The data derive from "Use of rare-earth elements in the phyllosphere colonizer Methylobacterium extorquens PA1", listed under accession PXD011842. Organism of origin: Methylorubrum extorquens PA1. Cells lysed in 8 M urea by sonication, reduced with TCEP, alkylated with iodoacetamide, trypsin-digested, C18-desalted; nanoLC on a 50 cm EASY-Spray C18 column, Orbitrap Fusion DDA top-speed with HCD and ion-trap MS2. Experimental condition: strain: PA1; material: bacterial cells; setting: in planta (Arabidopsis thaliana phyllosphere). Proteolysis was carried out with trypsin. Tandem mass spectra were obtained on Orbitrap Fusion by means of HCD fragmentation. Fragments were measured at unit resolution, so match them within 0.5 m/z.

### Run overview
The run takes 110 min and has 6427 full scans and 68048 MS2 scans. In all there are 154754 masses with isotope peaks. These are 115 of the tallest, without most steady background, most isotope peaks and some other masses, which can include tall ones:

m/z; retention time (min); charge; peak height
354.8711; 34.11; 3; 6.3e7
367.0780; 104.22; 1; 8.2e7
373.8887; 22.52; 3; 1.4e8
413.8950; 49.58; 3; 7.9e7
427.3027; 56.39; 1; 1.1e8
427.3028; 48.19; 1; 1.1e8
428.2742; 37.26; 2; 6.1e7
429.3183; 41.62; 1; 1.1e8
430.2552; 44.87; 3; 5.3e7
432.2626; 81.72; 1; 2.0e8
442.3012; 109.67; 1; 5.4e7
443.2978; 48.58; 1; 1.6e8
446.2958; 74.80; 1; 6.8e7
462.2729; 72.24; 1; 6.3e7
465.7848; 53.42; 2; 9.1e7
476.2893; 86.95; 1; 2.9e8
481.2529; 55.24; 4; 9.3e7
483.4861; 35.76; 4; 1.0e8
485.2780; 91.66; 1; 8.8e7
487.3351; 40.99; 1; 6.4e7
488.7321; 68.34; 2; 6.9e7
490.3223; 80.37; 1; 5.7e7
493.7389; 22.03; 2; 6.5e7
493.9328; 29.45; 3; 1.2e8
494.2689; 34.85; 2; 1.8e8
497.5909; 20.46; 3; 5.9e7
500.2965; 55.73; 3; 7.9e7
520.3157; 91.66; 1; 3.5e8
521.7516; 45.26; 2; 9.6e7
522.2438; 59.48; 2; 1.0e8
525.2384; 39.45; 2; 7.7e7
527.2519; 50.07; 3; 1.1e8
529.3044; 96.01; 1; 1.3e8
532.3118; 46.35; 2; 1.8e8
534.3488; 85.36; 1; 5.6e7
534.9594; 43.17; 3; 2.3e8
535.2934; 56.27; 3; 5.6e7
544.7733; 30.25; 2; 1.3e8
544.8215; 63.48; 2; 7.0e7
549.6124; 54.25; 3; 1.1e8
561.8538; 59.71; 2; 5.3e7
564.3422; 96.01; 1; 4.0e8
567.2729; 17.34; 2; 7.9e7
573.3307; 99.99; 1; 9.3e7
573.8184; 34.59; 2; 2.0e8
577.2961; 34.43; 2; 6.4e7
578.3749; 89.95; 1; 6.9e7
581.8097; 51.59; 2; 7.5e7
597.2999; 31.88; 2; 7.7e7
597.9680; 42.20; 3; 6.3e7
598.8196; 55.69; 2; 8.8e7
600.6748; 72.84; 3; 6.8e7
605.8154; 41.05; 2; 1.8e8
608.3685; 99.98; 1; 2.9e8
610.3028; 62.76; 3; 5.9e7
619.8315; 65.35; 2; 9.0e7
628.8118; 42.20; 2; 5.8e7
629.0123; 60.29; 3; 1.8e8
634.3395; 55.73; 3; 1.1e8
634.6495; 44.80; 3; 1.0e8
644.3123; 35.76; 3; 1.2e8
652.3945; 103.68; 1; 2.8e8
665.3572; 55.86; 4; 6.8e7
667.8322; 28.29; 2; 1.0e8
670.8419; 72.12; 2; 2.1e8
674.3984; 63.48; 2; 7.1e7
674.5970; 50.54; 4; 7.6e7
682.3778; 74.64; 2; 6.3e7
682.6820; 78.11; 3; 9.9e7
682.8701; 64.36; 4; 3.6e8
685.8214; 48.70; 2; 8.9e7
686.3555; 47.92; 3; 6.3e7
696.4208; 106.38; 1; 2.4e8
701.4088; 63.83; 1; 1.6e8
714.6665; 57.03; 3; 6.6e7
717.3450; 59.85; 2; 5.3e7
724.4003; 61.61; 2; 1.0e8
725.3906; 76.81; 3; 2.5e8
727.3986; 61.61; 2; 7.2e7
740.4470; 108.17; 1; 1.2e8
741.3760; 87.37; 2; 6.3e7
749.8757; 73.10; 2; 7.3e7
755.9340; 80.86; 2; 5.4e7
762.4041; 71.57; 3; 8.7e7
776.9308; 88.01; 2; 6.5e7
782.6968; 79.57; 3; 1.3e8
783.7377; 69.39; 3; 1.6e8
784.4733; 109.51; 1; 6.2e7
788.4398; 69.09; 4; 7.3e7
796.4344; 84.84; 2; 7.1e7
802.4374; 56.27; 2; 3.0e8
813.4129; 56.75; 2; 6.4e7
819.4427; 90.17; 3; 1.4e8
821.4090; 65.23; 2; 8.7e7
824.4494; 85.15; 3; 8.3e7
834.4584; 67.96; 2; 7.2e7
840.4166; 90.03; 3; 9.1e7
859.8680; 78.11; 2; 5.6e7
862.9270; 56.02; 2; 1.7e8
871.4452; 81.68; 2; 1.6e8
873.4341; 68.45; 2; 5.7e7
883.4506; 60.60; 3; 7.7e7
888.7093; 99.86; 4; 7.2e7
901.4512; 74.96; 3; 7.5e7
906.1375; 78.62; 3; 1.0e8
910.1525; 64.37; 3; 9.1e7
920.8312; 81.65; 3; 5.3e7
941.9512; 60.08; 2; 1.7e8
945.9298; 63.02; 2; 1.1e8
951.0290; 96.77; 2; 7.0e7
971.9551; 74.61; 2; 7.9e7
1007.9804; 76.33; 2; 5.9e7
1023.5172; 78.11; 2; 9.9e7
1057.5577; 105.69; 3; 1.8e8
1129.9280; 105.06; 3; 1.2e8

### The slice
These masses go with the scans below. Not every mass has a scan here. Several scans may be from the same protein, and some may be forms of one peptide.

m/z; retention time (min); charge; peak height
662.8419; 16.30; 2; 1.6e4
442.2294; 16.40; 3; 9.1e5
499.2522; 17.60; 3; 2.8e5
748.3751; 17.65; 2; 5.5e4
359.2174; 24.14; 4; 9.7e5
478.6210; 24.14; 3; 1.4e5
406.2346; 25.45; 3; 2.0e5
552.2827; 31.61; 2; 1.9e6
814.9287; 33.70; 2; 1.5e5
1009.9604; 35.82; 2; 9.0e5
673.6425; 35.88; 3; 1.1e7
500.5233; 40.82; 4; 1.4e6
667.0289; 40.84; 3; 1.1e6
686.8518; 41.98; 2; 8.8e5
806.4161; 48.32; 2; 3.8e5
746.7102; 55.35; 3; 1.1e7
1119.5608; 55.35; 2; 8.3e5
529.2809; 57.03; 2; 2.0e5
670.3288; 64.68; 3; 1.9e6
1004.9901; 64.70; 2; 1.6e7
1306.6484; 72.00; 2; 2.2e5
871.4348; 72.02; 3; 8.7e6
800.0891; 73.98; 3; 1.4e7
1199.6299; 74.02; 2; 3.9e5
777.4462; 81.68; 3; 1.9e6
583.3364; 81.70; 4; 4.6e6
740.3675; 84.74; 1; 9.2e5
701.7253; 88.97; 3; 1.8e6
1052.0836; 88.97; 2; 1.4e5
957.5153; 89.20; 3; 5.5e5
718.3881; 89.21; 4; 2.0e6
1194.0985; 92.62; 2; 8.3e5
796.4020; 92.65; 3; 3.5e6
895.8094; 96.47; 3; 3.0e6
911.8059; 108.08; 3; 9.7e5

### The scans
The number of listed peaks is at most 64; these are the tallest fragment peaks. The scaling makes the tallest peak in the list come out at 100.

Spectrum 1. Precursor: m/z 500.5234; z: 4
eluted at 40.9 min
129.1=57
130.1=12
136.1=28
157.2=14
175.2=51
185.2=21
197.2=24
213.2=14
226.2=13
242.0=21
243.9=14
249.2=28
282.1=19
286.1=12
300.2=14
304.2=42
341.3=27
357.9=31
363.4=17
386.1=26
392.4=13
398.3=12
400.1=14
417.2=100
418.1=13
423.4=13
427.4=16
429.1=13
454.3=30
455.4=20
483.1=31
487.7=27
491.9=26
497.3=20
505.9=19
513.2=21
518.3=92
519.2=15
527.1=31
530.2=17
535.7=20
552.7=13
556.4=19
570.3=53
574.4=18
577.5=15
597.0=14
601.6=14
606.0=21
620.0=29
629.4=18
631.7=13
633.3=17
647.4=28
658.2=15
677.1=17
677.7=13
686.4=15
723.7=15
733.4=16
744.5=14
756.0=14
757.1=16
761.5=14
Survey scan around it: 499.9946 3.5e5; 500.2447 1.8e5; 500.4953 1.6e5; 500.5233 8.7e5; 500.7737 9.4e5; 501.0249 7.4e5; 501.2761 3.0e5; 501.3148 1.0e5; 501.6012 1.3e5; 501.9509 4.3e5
Rank 1: KLVLKPSDEEVNETLER
Certainty: 99%
Assignments: 417.2 (y3), 518.3 (y4), 570.3 (b10++), 175.2 (y1), 304.2 (y2), 454.3 (b4), 620.0 (b11++), 647.4 (y5), 341.3 (b3), 505.9 (b9++), 677.1 (b12++), 519.2 (y4 isotope), 761.5 (y6), 157.2 (y1-H2O), 418.1 (y3 isotope)

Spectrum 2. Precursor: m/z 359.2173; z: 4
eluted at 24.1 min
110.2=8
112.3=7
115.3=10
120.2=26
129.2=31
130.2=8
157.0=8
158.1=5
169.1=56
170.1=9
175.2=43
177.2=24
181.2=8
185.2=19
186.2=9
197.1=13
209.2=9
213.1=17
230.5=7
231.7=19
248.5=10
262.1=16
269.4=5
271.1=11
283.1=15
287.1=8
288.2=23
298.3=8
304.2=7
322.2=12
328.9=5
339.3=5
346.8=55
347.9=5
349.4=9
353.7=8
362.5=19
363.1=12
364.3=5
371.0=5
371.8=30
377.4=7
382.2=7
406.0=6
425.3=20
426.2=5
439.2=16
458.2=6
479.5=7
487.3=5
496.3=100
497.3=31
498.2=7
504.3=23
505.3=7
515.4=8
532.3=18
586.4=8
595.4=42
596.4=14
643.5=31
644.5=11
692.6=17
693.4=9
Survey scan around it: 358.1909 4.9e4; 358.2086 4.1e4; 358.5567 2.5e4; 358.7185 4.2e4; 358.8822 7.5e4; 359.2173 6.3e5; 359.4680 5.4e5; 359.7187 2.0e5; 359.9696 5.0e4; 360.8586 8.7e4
Rank 1: GFRPGKVPVAHLR
Certainty: 99%
Assignments: 496.3 (y4), 346.8 (y6++), 175.2 (y1), 595.4 (y5), 643.5 (b6), 497.3 (y4 isotope), 371.8 (b7++), 120.2 (imm F), 177.2 (a2), 288.2 (y2), 425.3 (y3), 692.6 (y6), 596.4 (y5 isotope), 322.2 (b6++), 644.5 (b6 isotope), 693.4 (y6 isotope), 110.2 (imm H), 515.4 (b5), 181.2 (b3++), 298.3 (y5++), 458.2 (b4), 426.2 (y3 isotope), 487.3 (a5)

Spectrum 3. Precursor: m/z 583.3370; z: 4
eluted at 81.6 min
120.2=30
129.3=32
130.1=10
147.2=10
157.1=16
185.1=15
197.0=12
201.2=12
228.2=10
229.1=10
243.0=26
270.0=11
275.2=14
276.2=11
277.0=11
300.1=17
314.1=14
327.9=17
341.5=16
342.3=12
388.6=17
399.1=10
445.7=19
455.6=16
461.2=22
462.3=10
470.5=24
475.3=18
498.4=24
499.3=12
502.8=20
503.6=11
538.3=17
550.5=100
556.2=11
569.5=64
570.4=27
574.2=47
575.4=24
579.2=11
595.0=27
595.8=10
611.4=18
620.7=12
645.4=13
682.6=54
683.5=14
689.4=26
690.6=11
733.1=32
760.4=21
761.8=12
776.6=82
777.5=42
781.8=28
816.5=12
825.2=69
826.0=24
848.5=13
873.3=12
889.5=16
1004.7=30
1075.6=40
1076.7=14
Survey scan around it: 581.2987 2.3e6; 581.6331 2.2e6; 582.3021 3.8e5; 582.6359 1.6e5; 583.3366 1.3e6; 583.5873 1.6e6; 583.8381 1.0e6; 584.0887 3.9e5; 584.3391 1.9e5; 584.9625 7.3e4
Rank 1: VKLEVLPSFELADLSDVSIKK
Certainty: 99%
Assignments: 550.5 (y15+++), 776.6 (y7 or y14++), 825.2 (y15++), 569.5 (b5), 682.6 (b6), 574.2 (y5), 1075.6 (y10), 733.1 (y13++), 129.3 (y1-H2O), 1004.7 (y9), 120.2 (imm F), 570.4 (b5 isotope), 595.0 (y11++), 689.4 (y6), 470.5 (b4), 575.4 (y5 isotope), 445.7 (y8++), 475.3 (y4), 538.3 (y10++), 889.5 (y8), 341.5 (b3), 1076.7 (y10 isotope), 683.5 (b6 isotope), 275.2 (y2), 848.5 (b8-H2O), 690.6 (y6 isotope), 579.2 (p-H2O++++), 147.2 (y1), 228.2 (b2)

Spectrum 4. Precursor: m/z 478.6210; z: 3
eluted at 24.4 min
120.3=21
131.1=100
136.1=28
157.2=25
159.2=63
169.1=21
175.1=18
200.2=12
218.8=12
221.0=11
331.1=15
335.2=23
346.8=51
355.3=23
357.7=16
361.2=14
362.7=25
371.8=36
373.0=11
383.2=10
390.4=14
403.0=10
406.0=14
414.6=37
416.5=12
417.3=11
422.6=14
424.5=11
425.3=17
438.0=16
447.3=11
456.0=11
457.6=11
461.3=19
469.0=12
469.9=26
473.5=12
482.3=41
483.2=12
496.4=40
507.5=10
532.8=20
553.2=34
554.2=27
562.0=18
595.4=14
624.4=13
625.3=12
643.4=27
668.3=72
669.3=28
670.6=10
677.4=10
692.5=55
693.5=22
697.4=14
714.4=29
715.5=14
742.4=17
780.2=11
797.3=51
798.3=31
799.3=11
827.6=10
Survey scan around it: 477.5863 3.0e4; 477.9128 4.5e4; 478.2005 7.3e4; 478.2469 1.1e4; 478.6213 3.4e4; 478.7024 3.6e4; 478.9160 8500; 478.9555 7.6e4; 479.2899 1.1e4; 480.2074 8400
Same neutral mass as scan 2, in a different charge state and at about the same time. Shared peaks include that scan's b6, b7++, y1, y3, y4, y5, y6 and y6++.
Rank 1: GFRPGKVPVAHLR
Certainty: 99%
Assignments: 692.5 (y6), 346.8 (y6++), 496.4 (y4), 371.8 (b7++), 643.4 (b6), 469.9 (b9++), 157.2 (y1-H2O), 693.5 (y6 isotope), 120.3 (imm F), 175.1 (y1), 425.3 (y3), 742.4 (b7), 361.2 (b3), 595.4 (y5)

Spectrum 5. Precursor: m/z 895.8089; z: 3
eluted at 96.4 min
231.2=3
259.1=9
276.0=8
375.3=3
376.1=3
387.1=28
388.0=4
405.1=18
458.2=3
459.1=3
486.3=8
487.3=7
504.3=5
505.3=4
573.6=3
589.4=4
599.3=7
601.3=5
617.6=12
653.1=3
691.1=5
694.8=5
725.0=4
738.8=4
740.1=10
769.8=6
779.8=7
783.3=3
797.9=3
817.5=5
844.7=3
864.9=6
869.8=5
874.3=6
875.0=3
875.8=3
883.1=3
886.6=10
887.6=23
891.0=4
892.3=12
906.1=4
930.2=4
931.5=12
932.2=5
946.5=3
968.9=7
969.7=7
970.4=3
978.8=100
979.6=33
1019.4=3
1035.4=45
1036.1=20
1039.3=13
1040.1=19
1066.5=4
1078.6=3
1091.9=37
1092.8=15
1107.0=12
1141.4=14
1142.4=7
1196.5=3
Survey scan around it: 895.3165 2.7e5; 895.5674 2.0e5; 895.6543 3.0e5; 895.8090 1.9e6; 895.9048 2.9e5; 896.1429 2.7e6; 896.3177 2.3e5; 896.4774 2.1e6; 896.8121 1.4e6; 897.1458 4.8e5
Rank 1: EFQVLLPANELEDRLNTELSNIK
Certainty: 90%
Assignments: 978.8 (y17++), 1035.4 (y18++), 1091.9 (y19++), 387.1 (b3-H2O), 405.1 (b3), 1141.4 (b10 or y20++), 259.1 (b2-H2O), 599.3 (b5-H2O), 504.3 (b4), 930.2 (y16++)

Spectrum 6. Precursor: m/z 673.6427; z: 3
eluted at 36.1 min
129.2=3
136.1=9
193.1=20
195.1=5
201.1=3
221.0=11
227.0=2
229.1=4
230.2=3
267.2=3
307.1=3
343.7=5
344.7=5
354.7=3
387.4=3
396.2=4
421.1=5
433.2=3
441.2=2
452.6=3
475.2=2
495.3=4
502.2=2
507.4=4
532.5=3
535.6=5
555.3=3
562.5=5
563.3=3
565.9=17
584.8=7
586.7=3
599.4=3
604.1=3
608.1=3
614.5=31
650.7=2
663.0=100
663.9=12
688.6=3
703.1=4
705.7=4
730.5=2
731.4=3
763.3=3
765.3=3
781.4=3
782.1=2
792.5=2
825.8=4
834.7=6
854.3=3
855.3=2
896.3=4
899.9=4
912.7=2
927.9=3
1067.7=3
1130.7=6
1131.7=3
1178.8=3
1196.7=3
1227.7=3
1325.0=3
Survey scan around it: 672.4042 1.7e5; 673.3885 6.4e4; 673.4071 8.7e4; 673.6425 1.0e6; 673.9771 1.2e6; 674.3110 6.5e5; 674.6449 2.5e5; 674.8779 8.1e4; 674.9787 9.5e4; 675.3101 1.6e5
Rank 1: GYMNNDPPPELNDEASKK
Certainty: 99%
Assignments: 663.0 (y12++), 614.5 (y11++), 193.1 (a2), 565.9 (y10++), 221.0 (b2), 136.1 (imm Y), 834.7 (y15++), 1130.7 (y10), 562.5 (y5), 899.9 (y16++), 433.2 (y4), 1227.7 (y11), 1131.7 (y10 isotope), 792.5 (b7)

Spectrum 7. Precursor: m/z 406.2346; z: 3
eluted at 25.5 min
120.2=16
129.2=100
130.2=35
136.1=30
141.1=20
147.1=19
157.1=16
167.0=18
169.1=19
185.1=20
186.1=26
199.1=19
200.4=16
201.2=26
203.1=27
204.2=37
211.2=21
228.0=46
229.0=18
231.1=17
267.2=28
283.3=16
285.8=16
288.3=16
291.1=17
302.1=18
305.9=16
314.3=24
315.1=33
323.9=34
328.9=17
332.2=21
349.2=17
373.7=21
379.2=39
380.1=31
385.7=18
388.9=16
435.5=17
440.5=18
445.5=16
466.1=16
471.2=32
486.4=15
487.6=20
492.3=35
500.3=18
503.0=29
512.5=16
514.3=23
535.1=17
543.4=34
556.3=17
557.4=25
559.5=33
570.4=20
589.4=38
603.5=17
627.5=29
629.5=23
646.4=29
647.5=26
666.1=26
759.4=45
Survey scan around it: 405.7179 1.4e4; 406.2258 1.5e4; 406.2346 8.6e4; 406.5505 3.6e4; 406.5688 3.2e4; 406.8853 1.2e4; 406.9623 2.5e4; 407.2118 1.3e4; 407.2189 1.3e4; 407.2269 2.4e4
Rank 1: LNTELSNIKGK
Certainty: 99%
Assignments: 129.2 (y1-H2O), 228.0 (b2), 759.4 (y7), 204.2 (y2), 323.9 (y6++), 559.5 (y5), 646.4 (y6), 186.1 (y2-H2O), 332.2 (y3), 147.1 (y1)

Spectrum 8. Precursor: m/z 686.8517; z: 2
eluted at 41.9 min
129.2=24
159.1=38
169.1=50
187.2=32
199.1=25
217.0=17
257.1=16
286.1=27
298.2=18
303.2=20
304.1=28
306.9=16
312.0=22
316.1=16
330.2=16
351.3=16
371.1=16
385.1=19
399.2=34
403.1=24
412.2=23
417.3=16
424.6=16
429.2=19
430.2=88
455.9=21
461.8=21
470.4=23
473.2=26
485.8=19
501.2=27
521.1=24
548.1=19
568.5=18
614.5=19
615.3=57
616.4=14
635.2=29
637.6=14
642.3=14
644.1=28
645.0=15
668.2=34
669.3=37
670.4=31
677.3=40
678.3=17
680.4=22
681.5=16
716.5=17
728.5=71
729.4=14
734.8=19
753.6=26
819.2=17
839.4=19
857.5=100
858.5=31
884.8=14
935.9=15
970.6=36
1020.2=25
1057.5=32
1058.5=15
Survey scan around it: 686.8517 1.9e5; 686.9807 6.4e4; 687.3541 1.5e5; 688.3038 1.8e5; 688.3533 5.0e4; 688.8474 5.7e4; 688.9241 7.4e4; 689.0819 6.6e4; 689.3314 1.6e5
Rank 1: VSESIEINAPADK
Certainty: 99%
Assignments: 857.5 (y8), 430.2 (y4), 728.5 (y7), 615.3 (y6), 169.1 (b2-H2O), 159.1 (a2), 970.6 (y9), 1057.5 (y10), 187.2 (b2), 858.5 (y8 isotope), 501.2 (y5), 129.2 (y1-H2O), 403.1 (b4), 412.2 (y4-H2O), 385.1 (b4-H2O), 429.2 (y8++), 485.8 (y9++), 298.2 (b3-H2O), 1058.5 (y10 isotope), 616.4 (y6 isotope), 637.6 (y12++), 729.4 (y7 isotope)

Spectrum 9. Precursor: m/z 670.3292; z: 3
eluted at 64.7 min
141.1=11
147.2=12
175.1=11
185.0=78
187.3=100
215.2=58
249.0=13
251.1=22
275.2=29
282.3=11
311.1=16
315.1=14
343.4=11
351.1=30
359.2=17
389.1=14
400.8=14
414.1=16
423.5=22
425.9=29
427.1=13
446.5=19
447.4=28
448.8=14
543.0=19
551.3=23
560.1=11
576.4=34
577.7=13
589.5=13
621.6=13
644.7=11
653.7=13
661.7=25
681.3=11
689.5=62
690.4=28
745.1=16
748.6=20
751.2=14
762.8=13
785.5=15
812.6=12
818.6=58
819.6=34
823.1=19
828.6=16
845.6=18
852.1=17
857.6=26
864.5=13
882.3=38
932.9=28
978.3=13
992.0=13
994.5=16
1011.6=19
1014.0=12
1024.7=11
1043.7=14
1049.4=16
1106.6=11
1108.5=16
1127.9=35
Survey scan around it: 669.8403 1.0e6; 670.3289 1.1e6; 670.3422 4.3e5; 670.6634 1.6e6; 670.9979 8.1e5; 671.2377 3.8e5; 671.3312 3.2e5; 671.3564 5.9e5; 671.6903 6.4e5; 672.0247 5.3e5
Rank 1: TLPVNDYSSTIELEGDGAK
Certainty: 90%
Assignments: 187.3 (a2), 689.5 (y7), 215.2 (b2), 818.6 (y8), 576.4 (y6), 819.6 (y8 isotope), 275.2 (y3), 447.4 (y5), 690.4 (y7 isotope), 785.5 (b7-H2O), 147.2 (y1)

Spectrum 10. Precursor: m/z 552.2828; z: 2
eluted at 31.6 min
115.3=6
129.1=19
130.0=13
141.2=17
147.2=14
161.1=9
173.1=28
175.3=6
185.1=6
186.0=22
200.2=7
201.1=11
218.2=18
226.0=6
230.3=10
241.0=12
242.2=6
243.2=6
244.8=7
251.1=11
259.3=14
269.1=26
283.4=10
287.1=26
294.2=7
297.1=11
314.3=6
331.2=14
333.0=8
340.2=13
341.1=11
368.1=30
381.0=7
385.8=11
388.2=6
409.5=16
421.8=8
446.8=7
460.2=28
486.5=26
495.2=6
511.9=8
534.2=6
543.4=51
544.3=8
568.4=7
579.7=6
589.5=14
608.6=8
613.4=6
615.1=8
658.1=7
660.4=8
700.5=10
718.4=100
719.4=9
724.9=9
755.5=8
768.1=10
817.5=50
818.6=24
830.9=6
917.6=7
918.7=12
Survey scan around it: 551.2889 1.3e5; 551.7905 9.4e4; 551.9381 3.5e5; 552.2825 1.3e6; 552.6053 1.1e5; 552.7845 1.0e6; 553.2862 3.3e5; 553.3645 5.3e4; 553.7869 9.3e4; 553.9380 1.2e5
Rank 1: GGATVEEELAK
Certainty: 99%
Assignments: 718.4 (y6), 543.4 (p-H2O++), 817.5 (y7), 368.1 (b5-H2O), 460.2 (y4), 287.1 (b4), 269.1 (b4-H2O), 818.6 (y7 isotope), 186.0 (b3), 129.1 (y1-H2O), 218.2 (y2), 409.5 (y7++), 259.3 (a4), 147.2 (y1), 589.5 (y5), 331.2 (y3), 918.7 (y8), 201.1 (y2-NH3), 719.4 (y6 isotope), 200.2 (y2-H2O), 495.2 (y9++), 115.3 (b2), 314.3 (y3-NH3)

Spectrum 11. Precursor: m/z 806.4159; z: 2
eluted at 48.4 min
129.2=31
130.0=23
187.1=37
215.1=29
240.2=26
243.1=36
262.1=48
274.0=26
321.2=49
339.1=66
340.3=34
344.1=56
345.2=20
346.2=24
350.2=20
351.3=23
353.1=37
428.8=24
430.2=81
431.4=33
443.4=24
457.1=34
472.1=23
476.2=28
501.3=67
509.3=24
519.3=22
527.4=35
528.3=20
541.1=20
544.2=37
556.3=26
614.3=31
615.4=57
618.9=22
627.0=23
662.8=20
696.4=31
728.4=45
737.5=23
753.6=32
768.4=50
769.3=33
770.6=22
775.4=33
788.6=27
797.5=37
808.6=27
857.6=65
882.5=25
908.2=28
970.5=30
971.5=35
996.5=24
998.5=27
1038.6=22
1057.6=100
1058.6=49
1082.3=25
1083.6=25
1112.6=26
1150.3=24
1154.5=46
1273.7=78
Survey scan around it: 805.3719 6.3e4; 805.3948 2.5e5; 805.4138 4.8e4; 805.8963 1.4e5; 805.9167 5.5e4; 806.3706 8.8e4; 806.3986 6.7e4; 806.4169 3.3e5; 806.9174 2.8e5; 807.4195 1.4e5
Compared with scan 8, the neutral mass is about 239.13 Da heavier. Shared peaks include that scan's y4, y5, y6, y7, y8, y9 and y10.
Rank 1: [Gln->pyro-Glu]-QKVSESIEINAPADK
Certainty: 99%
Assignments: 1057.6 (y10), 430.2 (y4), 1273.7 (y12), 501.3 (y5), 339.1 (b3), 857.6 (y8), 615.4 (y6), 1058.6 (y10 isotope), 321.2 (b3-H2O), 262.1 (y2), 728.4 (y7), 797.5 (p-H2O++), 129.2 (y1-H2O), 970.5 (y9), 556.3 (b10++), 240.2 (b2), 1083.6 (a10), 737.5 (b7-H2O)

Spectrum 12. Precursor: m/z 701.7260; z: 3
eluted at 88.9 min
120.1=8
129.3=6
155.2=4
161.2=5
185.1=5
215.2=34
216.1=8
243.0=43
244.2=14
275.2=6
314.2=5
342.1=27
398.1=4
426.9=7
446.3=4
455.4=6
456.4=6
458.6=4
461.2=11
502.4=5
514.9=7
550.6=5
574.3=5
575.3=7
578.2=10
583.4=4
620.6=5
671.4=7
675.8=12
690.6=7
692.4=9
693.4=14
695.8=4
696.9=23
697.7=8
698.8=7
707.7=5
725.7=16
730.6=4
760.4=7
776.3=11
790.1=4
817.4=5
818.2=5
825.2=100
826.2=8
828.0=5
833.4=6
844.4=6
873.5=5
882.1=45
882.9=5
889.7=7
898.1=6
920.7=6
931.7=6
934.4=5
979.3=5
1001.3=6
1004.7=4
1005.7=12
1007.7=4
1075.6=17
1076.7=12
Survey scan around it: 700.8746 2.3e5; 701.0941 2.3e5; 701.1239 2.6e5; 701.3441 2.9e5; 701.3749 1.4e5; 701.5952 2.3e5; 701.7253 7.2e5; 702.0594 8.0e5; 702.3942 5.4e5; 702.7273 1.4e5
Compared with scan 3, this peptide measures about 227.16 Da lighter. The peaks in common include that scan's y2, y5, y10 and y15++. Shifted by that mass: scan 3's b4 to 243.0 (b2 here), b5 to 342.1 (b3 here), b6 to 455.4 (b4 here).
Rank 1: LEVLPSFELADLSDVSIKK
Certainty: 99%
Assignments: 825.2 (y15++), 243.0 (b2), 215.2 (a2), 342.1 (b3), 1075.6 (y10), 1076.7 (y10 isotope), 776.3 (y7 or y14++), 120.1 (imm F), 514.9 (b9++), 671.4 (y6-H2O), 455.4 (b4), 275.2 (y2), 314.2 (a3), 574.3 (y5)

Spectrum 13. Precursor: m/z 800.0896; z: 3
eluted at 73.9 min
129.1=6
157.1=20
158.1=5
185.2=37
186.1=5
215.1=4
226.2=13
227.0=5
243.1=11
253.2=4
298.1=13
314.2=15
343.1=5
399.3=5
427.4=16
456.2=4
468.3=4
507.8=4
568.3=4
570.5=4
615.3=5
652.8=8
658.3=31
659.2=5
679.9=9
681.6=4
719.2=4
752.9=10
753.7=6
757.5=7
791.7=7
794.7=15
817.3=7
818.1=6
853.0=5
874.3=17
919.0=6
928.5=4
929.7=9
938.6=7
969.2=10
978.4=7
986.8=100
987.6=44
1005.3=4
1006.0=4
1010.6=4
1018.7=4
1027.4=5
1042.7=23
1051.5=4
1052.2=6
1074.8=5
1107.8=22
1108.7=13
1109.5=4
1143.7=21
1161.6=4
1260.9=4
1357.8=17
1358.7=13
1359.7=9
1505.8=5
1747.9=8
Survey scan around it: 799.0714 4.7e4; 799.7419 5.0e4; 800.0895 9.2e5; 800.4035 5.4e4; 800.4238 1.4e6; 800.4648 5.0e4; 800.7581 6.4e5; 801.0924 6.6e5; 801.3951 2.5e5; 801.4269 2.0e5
Rank 1: LALEPQIEFPKDEEQTIIER
Certainty: 90%
Assignments: 986.8 (y16++), 185.2 (b2), 658.3 (y16+++), 1107.8 (y18++), 157.1 (a2 or y1-H2O), 1357.8 (y11), 874.3 (y14++), 427.4 (b4), 298.1 (b3), 1358.7 (y11 isotope), 752.9 (y12++), 817.3 (y13++), 1051.5 (y17++)

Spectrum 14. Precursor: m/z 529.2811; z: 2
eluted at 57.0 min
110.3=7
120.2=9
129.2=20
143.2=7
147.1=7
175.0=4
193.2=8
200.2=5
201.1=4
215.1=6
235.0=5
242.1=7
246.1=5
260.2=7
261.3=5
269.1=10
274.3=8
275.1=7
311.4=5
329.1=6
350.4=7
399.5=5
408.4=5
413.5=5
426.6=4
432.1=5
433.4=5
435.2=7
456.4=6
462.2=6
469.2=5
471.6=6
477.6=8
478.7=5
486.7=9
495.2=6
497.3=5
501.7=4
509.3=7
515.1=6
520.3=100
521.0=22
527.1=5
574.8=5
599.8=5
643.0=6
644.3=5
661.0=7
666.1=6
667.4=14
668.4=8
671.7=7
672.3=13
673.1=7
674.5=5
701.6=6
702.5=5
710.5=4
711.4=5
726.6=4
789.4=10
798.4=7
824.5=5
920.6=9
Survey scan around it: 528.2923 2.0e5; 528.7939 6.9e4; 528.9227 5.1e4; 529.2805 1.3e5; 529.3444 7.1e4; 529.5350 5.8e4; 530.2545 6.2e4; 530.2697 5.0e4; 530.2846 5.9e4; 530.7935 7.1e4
Rank 1: HMDLVAMLK
Certainty: 99%
Assignments: 520.3 (p-H2O++), 129.2 (y1-H2O), 667.4 (b6), 789.4 (y7), 269.1 (b2), 920.6 (y8), 260.2 (y2), 798.4 (b7), 147.1 (y1), 462.2 (y4), 497.3 (b4), 674.5 (y6)

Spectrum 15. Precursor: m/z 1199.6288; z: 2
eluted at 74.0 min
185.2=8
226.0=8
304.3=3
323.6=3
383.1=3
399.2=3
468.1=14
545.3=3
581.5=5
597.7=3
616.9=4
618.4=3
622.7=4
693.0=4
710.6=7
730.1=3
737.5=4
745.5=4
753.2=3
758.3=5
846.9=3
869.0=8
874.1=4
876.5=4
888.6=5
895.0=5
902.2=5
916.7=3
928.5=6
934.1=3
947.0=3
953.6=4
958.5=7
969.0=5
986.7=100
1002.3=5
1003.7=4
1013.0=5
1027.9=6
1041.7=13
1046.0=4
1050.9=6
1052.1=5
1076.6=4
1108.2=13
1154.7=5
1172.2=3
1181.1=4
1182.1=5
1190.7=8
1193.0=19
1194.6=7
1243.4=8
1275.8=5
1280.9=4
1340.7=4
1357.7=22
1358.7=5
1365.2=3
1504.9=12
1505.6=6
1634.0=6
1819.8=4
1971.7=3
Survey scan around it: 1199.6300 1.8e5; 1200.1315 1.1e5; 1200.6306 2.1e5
The same neutral mass as scan 13, in a different charge state and at about the same time. Recurring here: that scan's b2, y11, y12++, y14++ and y16++.
Rank 1: LALEPQIEFPKDEEQTIIER
Certainty: 90%
Assignments: 986.7 (y16++), 1357.7 (y11), 1041.7 (b9), 1504.9 (y12), 1190.7 (p-H2O++), 185.2 (b2), 1634.0 (y13), 1358.7 (y11 isotope), 888.6 (y7), 874.1 (y14++), 1340.7 (y11-NH3), 876.5 (b8-H2O), 737.5 (a7), 753.2 (y12++), 304.3 (y2)

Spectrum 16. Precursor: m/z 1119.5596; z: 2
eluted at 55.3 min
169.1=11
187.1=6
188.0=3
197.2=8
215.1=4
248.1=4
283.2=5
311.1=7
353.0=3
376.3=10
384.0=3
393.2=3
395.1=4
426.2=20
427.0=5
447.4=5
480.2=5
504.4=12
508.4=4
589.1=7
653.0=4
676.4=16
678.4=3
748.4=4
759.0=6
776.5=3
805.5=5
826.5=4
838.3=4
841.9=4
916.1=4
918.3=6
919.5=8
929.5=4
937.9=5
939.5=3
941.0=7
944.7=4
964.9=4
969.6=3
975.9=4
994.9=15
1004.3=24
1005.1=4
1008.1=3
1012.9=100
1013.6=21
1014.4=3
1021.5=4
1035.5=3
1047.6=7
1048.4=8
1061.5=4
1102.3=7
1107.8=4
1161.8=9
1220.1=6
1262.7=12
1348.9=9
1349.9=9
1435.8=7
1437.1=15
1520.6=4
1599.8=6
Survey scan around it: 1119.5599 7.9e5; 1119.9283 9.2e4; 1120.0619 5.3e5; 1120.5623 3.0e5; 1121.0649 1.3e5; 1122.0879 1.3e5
Relative to scan 9, this peptide measures about 229.14 Da heavier. Recurring here: scan 9's b2. Shifted by that mass: that scan's y1 to 376.3 (y3 here), y3 to 504.4 (y5 here), y5 to 676.4 (y7 here), y6 to 805.5 (y8 here), y8 to 1047.6 (y10 here).
Rank 1: TLPVNDYSSTIELEGDGAKTK
Certainty: 99%
Assignments: 1012.9 (y19++), 676.4 (y7), 504.4 (y5), 376.3 (y3), 1348.9 (y13), 1349.9 (y13 isotope), 197.2 (b2-H2O), 1047.6 (y10), 1435.8 (y14), 187.1 (a2), 447.4 (y4), 805.5 (y8), 1061.5 (b10-NH3), 248.1 (y2), 215.1 (b2), 508.4 (b5-NH3), 393.2 (b4-H2O)

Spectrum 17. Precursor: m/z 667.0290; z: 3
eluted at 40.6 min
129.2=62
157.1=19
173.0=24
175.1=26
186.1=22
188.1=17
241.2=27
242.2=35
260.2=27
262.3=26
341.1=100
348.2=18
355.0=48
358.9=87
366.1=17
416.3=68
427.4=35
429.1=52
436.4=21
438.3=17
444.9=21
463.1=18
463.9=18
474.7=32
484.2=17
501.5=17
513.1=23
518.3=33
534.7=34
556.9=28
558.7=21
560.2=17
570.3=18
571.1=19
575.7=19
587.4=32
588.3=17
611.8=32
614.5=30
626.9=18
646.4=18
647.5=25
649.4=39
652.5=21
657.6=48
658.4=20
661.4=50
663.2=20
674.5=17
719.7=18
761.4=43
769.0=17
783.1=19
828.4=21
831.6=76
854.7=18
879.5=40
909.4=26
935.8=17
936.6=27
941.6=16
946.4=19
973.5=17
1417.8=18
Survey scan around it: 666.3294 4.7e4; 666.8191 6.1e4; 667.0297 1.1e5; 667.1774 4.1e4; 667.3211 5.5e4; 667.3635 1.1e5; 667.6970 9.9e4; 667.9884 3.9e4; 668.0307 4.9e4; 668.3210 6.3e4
Same neutral mass as scan 1, in a different charge state and at about the same time. Recurring here: that scan's b10++, y1, y4, y5 and y6.
Rank 1: KLVLKPSDEEVNETLER
Certainty: 99%
Assignments: 761.4 (y6), 879.5 (y15++), 242.2 (b2), 518.3 (y4), 175.1 (y1), 647.5 (y5), 436.4 (b4-H2O), 157.1 (y1-H2O), 783.1 (b14-H2O++), 570.3 (b10++), 1417.8 (y12), 935.8 (y16++), 560.2 (y9++ or b15-H2O+++)

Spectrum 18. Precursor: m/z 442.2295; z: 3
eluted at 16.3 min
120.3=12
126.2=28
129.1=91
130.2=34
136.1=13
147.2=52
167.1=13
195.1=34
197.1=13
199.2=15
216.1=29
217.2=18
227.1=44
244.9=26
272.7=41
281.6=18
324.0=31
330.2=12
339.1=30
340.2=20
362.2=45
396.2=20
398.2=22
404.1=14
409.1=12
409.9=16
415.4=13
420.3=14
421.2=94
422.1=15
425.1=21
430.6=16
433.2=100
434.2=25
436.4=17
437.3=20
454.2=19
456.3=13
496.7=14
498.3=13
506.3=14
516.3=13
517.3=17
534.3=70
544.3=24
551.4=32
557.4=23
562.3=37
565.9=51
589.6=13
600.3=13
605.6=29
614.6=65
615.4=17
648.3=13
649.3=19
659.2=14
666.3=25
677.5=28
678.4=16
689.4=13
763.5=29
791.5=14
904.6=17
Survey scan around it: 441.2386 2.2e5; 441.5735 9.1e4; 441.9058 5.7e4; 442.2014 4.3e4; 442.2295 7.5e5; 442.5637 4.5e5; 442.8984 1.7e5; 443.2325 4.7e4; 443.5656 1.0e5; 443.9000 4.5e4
Against scan 6, this peptide measures about 694.24 Da lighter. The peaks in common include that scan's y4, y5, y10++ and y11++.
Rank 1: PPPELNDEASKK
Certainty: 99%
Assignments: 433.2 (y4), 421.2 (b4), 129.1 (y1-H2O), 534.3 (b5), 614.6 (y11++), 147.2 (y1), 565.9 (y10++), 362.2 (y3), 562.3 (y5), 195.1 (b2), 339.1 (y6++), 763.5 (b7), 677.5 (y6), 434.2 (y4 isotope), 544.3 (y5-H2O), 396.2 (y7++), 281.6 (y5++), 904.6 (y8), 436.4 (p-H2O+++), 678.4 (y6 isotope), 422.1 (b4 isotope), 791.5 (y7), 506.3 (a5), 167.1 (a2), 648.3 (b6), 516.3 (b5-H2O)

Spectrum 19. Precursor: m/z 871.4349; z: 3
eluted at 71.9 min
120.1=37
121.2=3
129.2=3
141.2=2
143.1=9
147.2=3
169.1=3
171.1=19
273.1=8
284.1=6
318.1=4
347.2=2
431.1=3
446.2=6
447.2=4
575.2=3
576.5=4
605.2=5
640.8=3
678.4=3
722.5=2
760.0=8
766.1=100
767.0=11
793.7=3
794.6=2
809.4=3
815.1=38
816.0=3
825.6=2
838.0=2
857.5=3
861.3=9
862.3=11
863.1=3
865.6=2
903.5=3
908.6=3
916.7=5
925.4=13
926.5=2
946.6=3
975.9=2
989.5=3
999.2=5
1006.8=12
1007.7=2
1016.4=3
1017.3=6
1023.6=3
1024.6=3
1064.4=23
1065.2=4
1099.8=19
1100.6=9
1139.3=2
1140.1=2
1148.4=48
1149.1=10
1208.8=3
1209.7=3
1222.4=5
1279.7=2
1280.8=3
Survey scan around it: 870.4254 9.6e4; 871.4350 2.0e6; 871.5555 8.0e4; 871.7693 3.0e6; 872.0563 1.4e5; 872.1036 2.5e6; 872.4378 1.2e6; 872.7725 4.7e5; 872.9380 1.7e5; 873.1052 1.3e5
Rank 1: VAFPADYQAEQLAGKDAEFDVTVK
Certainty: 99%
Assignments: 766.1 (y21+++), 1148.4 (y21++), 815.1 (y22+++), 120.1 (imm F), 1064.4 (y19++ or a10), 171.1 (b2), 1099.8 (y20++), 925.4 (y17++), 1006.8 (y18++), 143.1 (a2), 861.3 (y16++), 446.2 (y4), 318.1 (b3), 1208.8 (y11), 1209.7 (y11 isotope), 908.6 (y8), 147.2 (y1), 1023.6 (y9), 1279.7 (y12), 347.2 (y3), 825.6 (y15++)

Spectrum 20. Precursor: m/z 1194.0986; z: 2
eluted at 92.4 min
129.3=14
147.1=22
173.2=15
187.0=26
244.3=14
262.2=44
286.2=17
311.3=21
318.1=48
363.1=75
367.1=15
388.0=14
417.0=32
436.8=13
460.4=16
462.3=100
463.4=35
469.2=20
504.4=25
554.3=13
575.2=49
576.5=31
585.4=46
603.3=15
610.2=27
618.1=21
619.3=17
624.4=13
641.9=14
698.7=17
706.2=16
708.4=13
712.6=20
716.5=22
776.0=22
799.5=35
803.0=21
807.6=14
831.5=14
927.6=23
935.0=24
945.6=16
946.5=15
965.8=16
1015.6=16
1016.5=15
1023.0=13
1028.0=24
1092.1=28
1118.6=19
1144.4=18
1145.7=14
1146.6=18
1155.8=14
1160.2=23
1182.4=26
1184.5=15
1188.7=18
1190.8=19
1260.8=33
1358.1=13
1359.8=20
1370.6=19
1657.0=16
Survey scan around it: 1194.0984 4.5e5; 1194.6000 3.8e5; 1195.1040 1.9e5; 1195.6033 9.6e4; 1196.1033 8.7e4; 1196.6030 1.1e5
Rank 1: SVMADVLQNAVNEANQQIVTDK
Certainty: 99%
Assignments: 462.3 (y4), 363.1 (y3), 575.2 (y5), 318.1 (b3), 585.4 (b6-H2O), 262.2 (y2), 463.4 (y4 isotope), 187.0 (b2), 504.4 (b5), 927.6 (y8-H2O), 147.1 (y1), 716.5 (b7), 945.6 (y8), 603.3 (b6), 831.5 (y7), 1145.7 (y10)

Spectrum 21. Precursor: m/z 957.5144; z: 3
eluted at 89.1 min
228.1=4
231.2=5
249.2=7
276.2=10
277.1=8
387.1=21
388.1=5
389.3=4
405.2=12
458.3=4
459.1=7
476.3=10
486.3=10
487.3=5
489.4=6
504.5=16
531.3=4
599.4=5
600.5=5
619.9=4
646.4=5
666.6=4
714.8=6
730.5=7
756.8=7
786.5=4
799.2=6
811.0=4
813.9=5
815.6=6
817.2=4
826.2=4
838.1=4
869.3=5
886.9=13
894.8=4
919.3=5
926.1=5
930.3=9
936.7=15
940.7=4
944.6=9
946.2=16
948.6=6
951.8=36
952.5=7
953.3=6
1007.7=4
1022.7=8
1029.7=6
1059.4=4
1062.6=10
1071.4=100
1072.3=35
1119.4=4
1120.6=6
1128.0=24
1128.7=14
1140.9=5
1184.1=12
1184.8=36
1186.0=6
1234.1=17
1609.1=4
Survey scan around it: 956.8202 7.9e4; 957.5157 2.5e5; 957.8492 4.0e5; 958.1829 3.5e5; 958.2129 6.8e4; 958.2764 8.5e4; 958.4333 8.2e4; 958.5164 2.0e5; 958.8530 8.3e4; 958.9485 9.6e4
Relative to scan 5, this peptide measures about 185.12 Da heavier. Shared peaks include that scan's b3 and b4. Moved by the same mass, divided by the ion's charge: scan 5's y16++ to 1022.7 (y18++ here), y17++ to 1071.4 (y19++ here), y18++ to 1128.0 (y20++ here), y19++ to 1184.1 (y21++ here).
Rank 1: EFQVLLPANELEDRLNTELSNIKGK
Certainty: 90%
Assignments: 1071.4 (y19++), 951.8 (p-H2O+++), 1128.0 (y20++), 387.1 (b3-H2O), 1234.1 (y22++), 504.5 (b4), 405.2 (b3), 1184.1 (y21++), 476.3 (a4), 486.3 (b4-H2O), 930.3 (y16++), 1022.7 (y18++), 249.2 (a2), 730.5 (b6), 646.4 (y6), 599.4 (b5-H2O)

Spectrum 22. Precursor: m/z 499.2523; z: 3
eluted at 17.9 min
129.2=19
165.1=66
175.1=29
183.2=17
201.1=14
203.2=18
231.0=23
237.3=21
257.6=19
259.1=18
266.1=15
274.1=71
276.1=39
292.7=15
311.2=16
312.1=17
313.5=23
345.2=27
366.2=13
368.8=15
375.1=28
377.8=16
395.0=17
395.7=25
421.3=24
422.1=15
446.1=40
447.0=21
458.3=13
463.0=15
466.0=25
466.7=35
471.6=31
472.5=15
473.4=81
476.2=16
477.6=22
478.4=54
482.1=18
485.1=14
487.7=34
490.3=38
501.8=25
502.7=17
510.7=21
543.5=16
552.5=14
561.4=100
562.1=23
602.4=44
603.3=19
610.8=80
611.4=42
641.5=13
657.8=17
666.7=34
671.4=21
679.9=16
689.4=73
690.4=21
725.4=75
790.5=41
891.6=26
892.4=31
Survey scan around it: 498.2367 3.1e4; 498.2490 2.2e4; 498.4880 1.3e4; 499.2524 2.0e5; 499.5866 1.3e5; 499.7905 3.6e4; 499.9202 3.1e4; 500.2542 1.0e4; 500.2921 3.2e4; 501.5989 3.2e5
Rank 1: M[Oxidation]QVTETTSEGLKR
Certainty: 99%
Assignments: 561.4 (y10++), 473.4 (y4), 610.8 (y11++), 689.4 (y6), 602.4 (y5), 790.5 (y7), 446.1 (y8++), 276.1 (b2), 175.1 (y1), 375.1 (b3), 345.2 (y6++), 891.6 (y8), 237.3 (y4++), 690.4 (y6 isotope), 510.7 (y9++), 603.3 (y5 isotope), 259.1 (b2-NH3), 476.2 (b4), 458.3 (b4-H2O)

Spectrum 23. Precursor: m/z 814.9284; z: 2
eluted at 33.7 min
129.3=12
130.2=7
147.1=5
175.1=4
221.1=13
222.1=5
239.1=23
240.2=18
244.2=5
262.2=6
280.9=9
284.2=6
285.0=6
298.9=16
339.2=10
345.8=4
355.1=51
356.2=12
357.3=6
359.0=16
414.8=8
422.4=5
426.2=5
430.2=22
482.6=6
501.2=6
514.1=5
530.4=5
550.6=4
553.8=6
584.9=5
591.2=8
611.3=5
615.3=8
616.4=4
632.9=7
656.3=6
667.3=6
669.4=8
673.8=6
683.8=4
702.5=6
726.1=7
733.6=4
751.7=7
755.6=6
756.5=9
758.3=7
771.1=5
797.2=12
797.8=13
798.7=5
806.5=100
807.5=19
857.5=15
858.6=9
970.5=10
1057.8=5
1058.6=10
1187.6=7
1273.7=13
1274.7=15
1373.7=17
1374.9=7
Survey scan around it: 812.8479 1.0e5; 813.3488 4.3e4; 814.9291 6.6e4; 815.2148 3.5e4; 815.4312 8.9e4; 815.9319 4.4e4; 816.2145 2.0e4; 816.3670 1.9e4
Against scan 11, this peptide measures about 17.03 Da heavier. Shared peaks include that scan's y2, y4, y5, y6, y8, y9 and y12. Moved by the same mass: that scan's b3 to 356.2.
Rank 1: QKVSESIEINAPADK
Certainty: 99%
Assignments: 239.1 (b2-H2O), 430.2 (y4), 857.5 (y8), 1273.7 (y12), 356.2 (b3), 339.2 (b3-NH3), 970.5 (y9), 858.6 (y8 isotope), 615.3 (y6), 501.2 (y5), 262.2 (y2), 426.2 (b4-NH3), 244.2 (y2-H2O), 147.1 (y1), 616.4 (y6 isotope)

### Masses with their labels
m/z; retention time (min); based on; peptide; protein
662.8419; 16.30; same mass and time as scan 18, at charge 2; PPPELNDEASKK; MxaD family protein (A0A2N9ATS0)
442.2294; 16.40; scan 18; PPPELNDEASKK; MxaD family protein (A0A2N9ATS0)
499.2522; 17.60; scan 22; M[Oxidation]QVTETTSEGLKR; tig
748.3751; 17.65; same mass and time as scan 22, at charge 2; M[Oxidation]QVTETTSEGLKR; tig
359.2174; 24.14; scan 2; GFRPGKVPVAHLR; tig
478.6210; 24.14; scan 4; GFRPGKVPVAHLR; tig
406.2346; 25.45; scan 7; LNTELSNIKGK; tig
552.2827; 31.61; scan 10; GGATVEEELAK; MxaD family protein (A0A2N9ATS0)
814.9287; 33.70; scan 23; QKVSESIEINAPADK; MxaD family protein (A0A2N9ATS0)
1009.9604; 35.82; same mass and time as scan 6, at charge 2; GYMNNDPPPELNDEASKK; MxaD family protein (A0A2N9ATS0)
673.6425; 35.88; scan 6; GYMNNDPPPELNDEASKK; MxaD family protein (A0A2N9ATS0)
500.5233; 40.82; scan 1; KLVLKPSDEEVNETLER; tig
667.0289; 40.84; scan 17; KLVLKPSDEEVNETLER; tig
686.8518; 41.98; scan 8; VSESIEINAPADK; MxaD family protein (A0A2N9ATS0)
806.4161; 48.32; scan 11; [Gln->pyro-Glu]-QKVSESIEINAPADK; MxaD family protein (A0A2N9ATS0)
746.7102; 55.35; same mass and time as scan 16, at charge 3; TLPVNDYSSTIELEGDGAKTK; MxaD family protein (A0A2N9ATS0)
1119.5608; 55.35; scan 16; TLPVNDYSSTIELEGDGAKTK; MxaD family protein (A0A2N9ATS0)
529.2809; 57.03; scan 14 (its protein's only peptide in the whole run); HMDLVAMLK; DUF4287 domain-containing protein (A0A1S1P6A7) (rests on one peptide)
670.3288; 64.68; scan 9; TLPVNDYSSTIELEGDGAK; MxaD family protein (A0A2N9ATS0)
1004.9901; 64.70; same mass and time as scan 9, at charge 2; TLPVNDYSSTIELEGDGAK; MxaD family protein (A0A2N9ATS0)
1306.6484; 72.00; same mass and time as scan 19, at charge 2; VAFPADYQAEQLAGKDAEFDVTVK; tig
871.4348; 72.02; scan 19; VAFPADYQAEQLAGKDAEFDVTVK; tig
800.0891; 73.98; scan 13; LALEPQIEFPKDEEQTIIER; tig
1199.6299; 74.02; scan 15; LALEPQIEFPKDEEQTIIER; tig
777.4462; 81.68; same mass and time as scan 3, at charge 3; VKLEVLPSFELADLSDVSIKK; tig
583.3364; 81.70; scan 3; VKLEVLPSFELADLSDVSIKK; tig
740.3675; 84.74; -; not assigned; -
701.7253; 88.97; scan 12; LEVLPSFELADLSDVSIKK; tig
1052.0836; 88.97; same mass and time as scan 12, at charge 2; LEVLPSFELADLSDVSIKK; tig
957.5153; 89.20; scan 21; EFQVLLPANELEDRLNTELSNIKGK; tig
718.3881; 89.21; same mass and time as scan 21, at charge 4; EFQVLLPANELEDRLNTELSNIKGK; tig
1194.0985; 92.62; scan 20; SVMADVLQNAVNEANQQIVTDK; tig
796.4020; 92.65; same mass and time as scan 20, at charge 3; SVMADVLQNAVNEANQQIVTDK; tig
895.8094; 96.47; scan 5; EFQVLLPANELEDRLNTELSNIK; tig
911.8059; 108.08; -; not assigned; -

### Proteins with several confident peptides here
- Scans 1, 2, 3, 4, 5, 7, 12, 13, 15, 17, 19, 20, 21 and 22: 11 peptides of Trigger factor (tig, A9W5F4, Methylorubrum extorquens). These scans cover residues 1-38, 43-55, 61-82, 86-105, 117-153 and 227-250 of its 478 residues.
- Scans 6, 8, 9, 10, 11, 16, 18 and 23: 7 peptides of MxaD family protein (TK0001_4135, A0A2N9ATS0, Methylorubrum extorquens). These scans cover residues 38-52, 90-100, 119-139 and 149-166 of its 187 residues.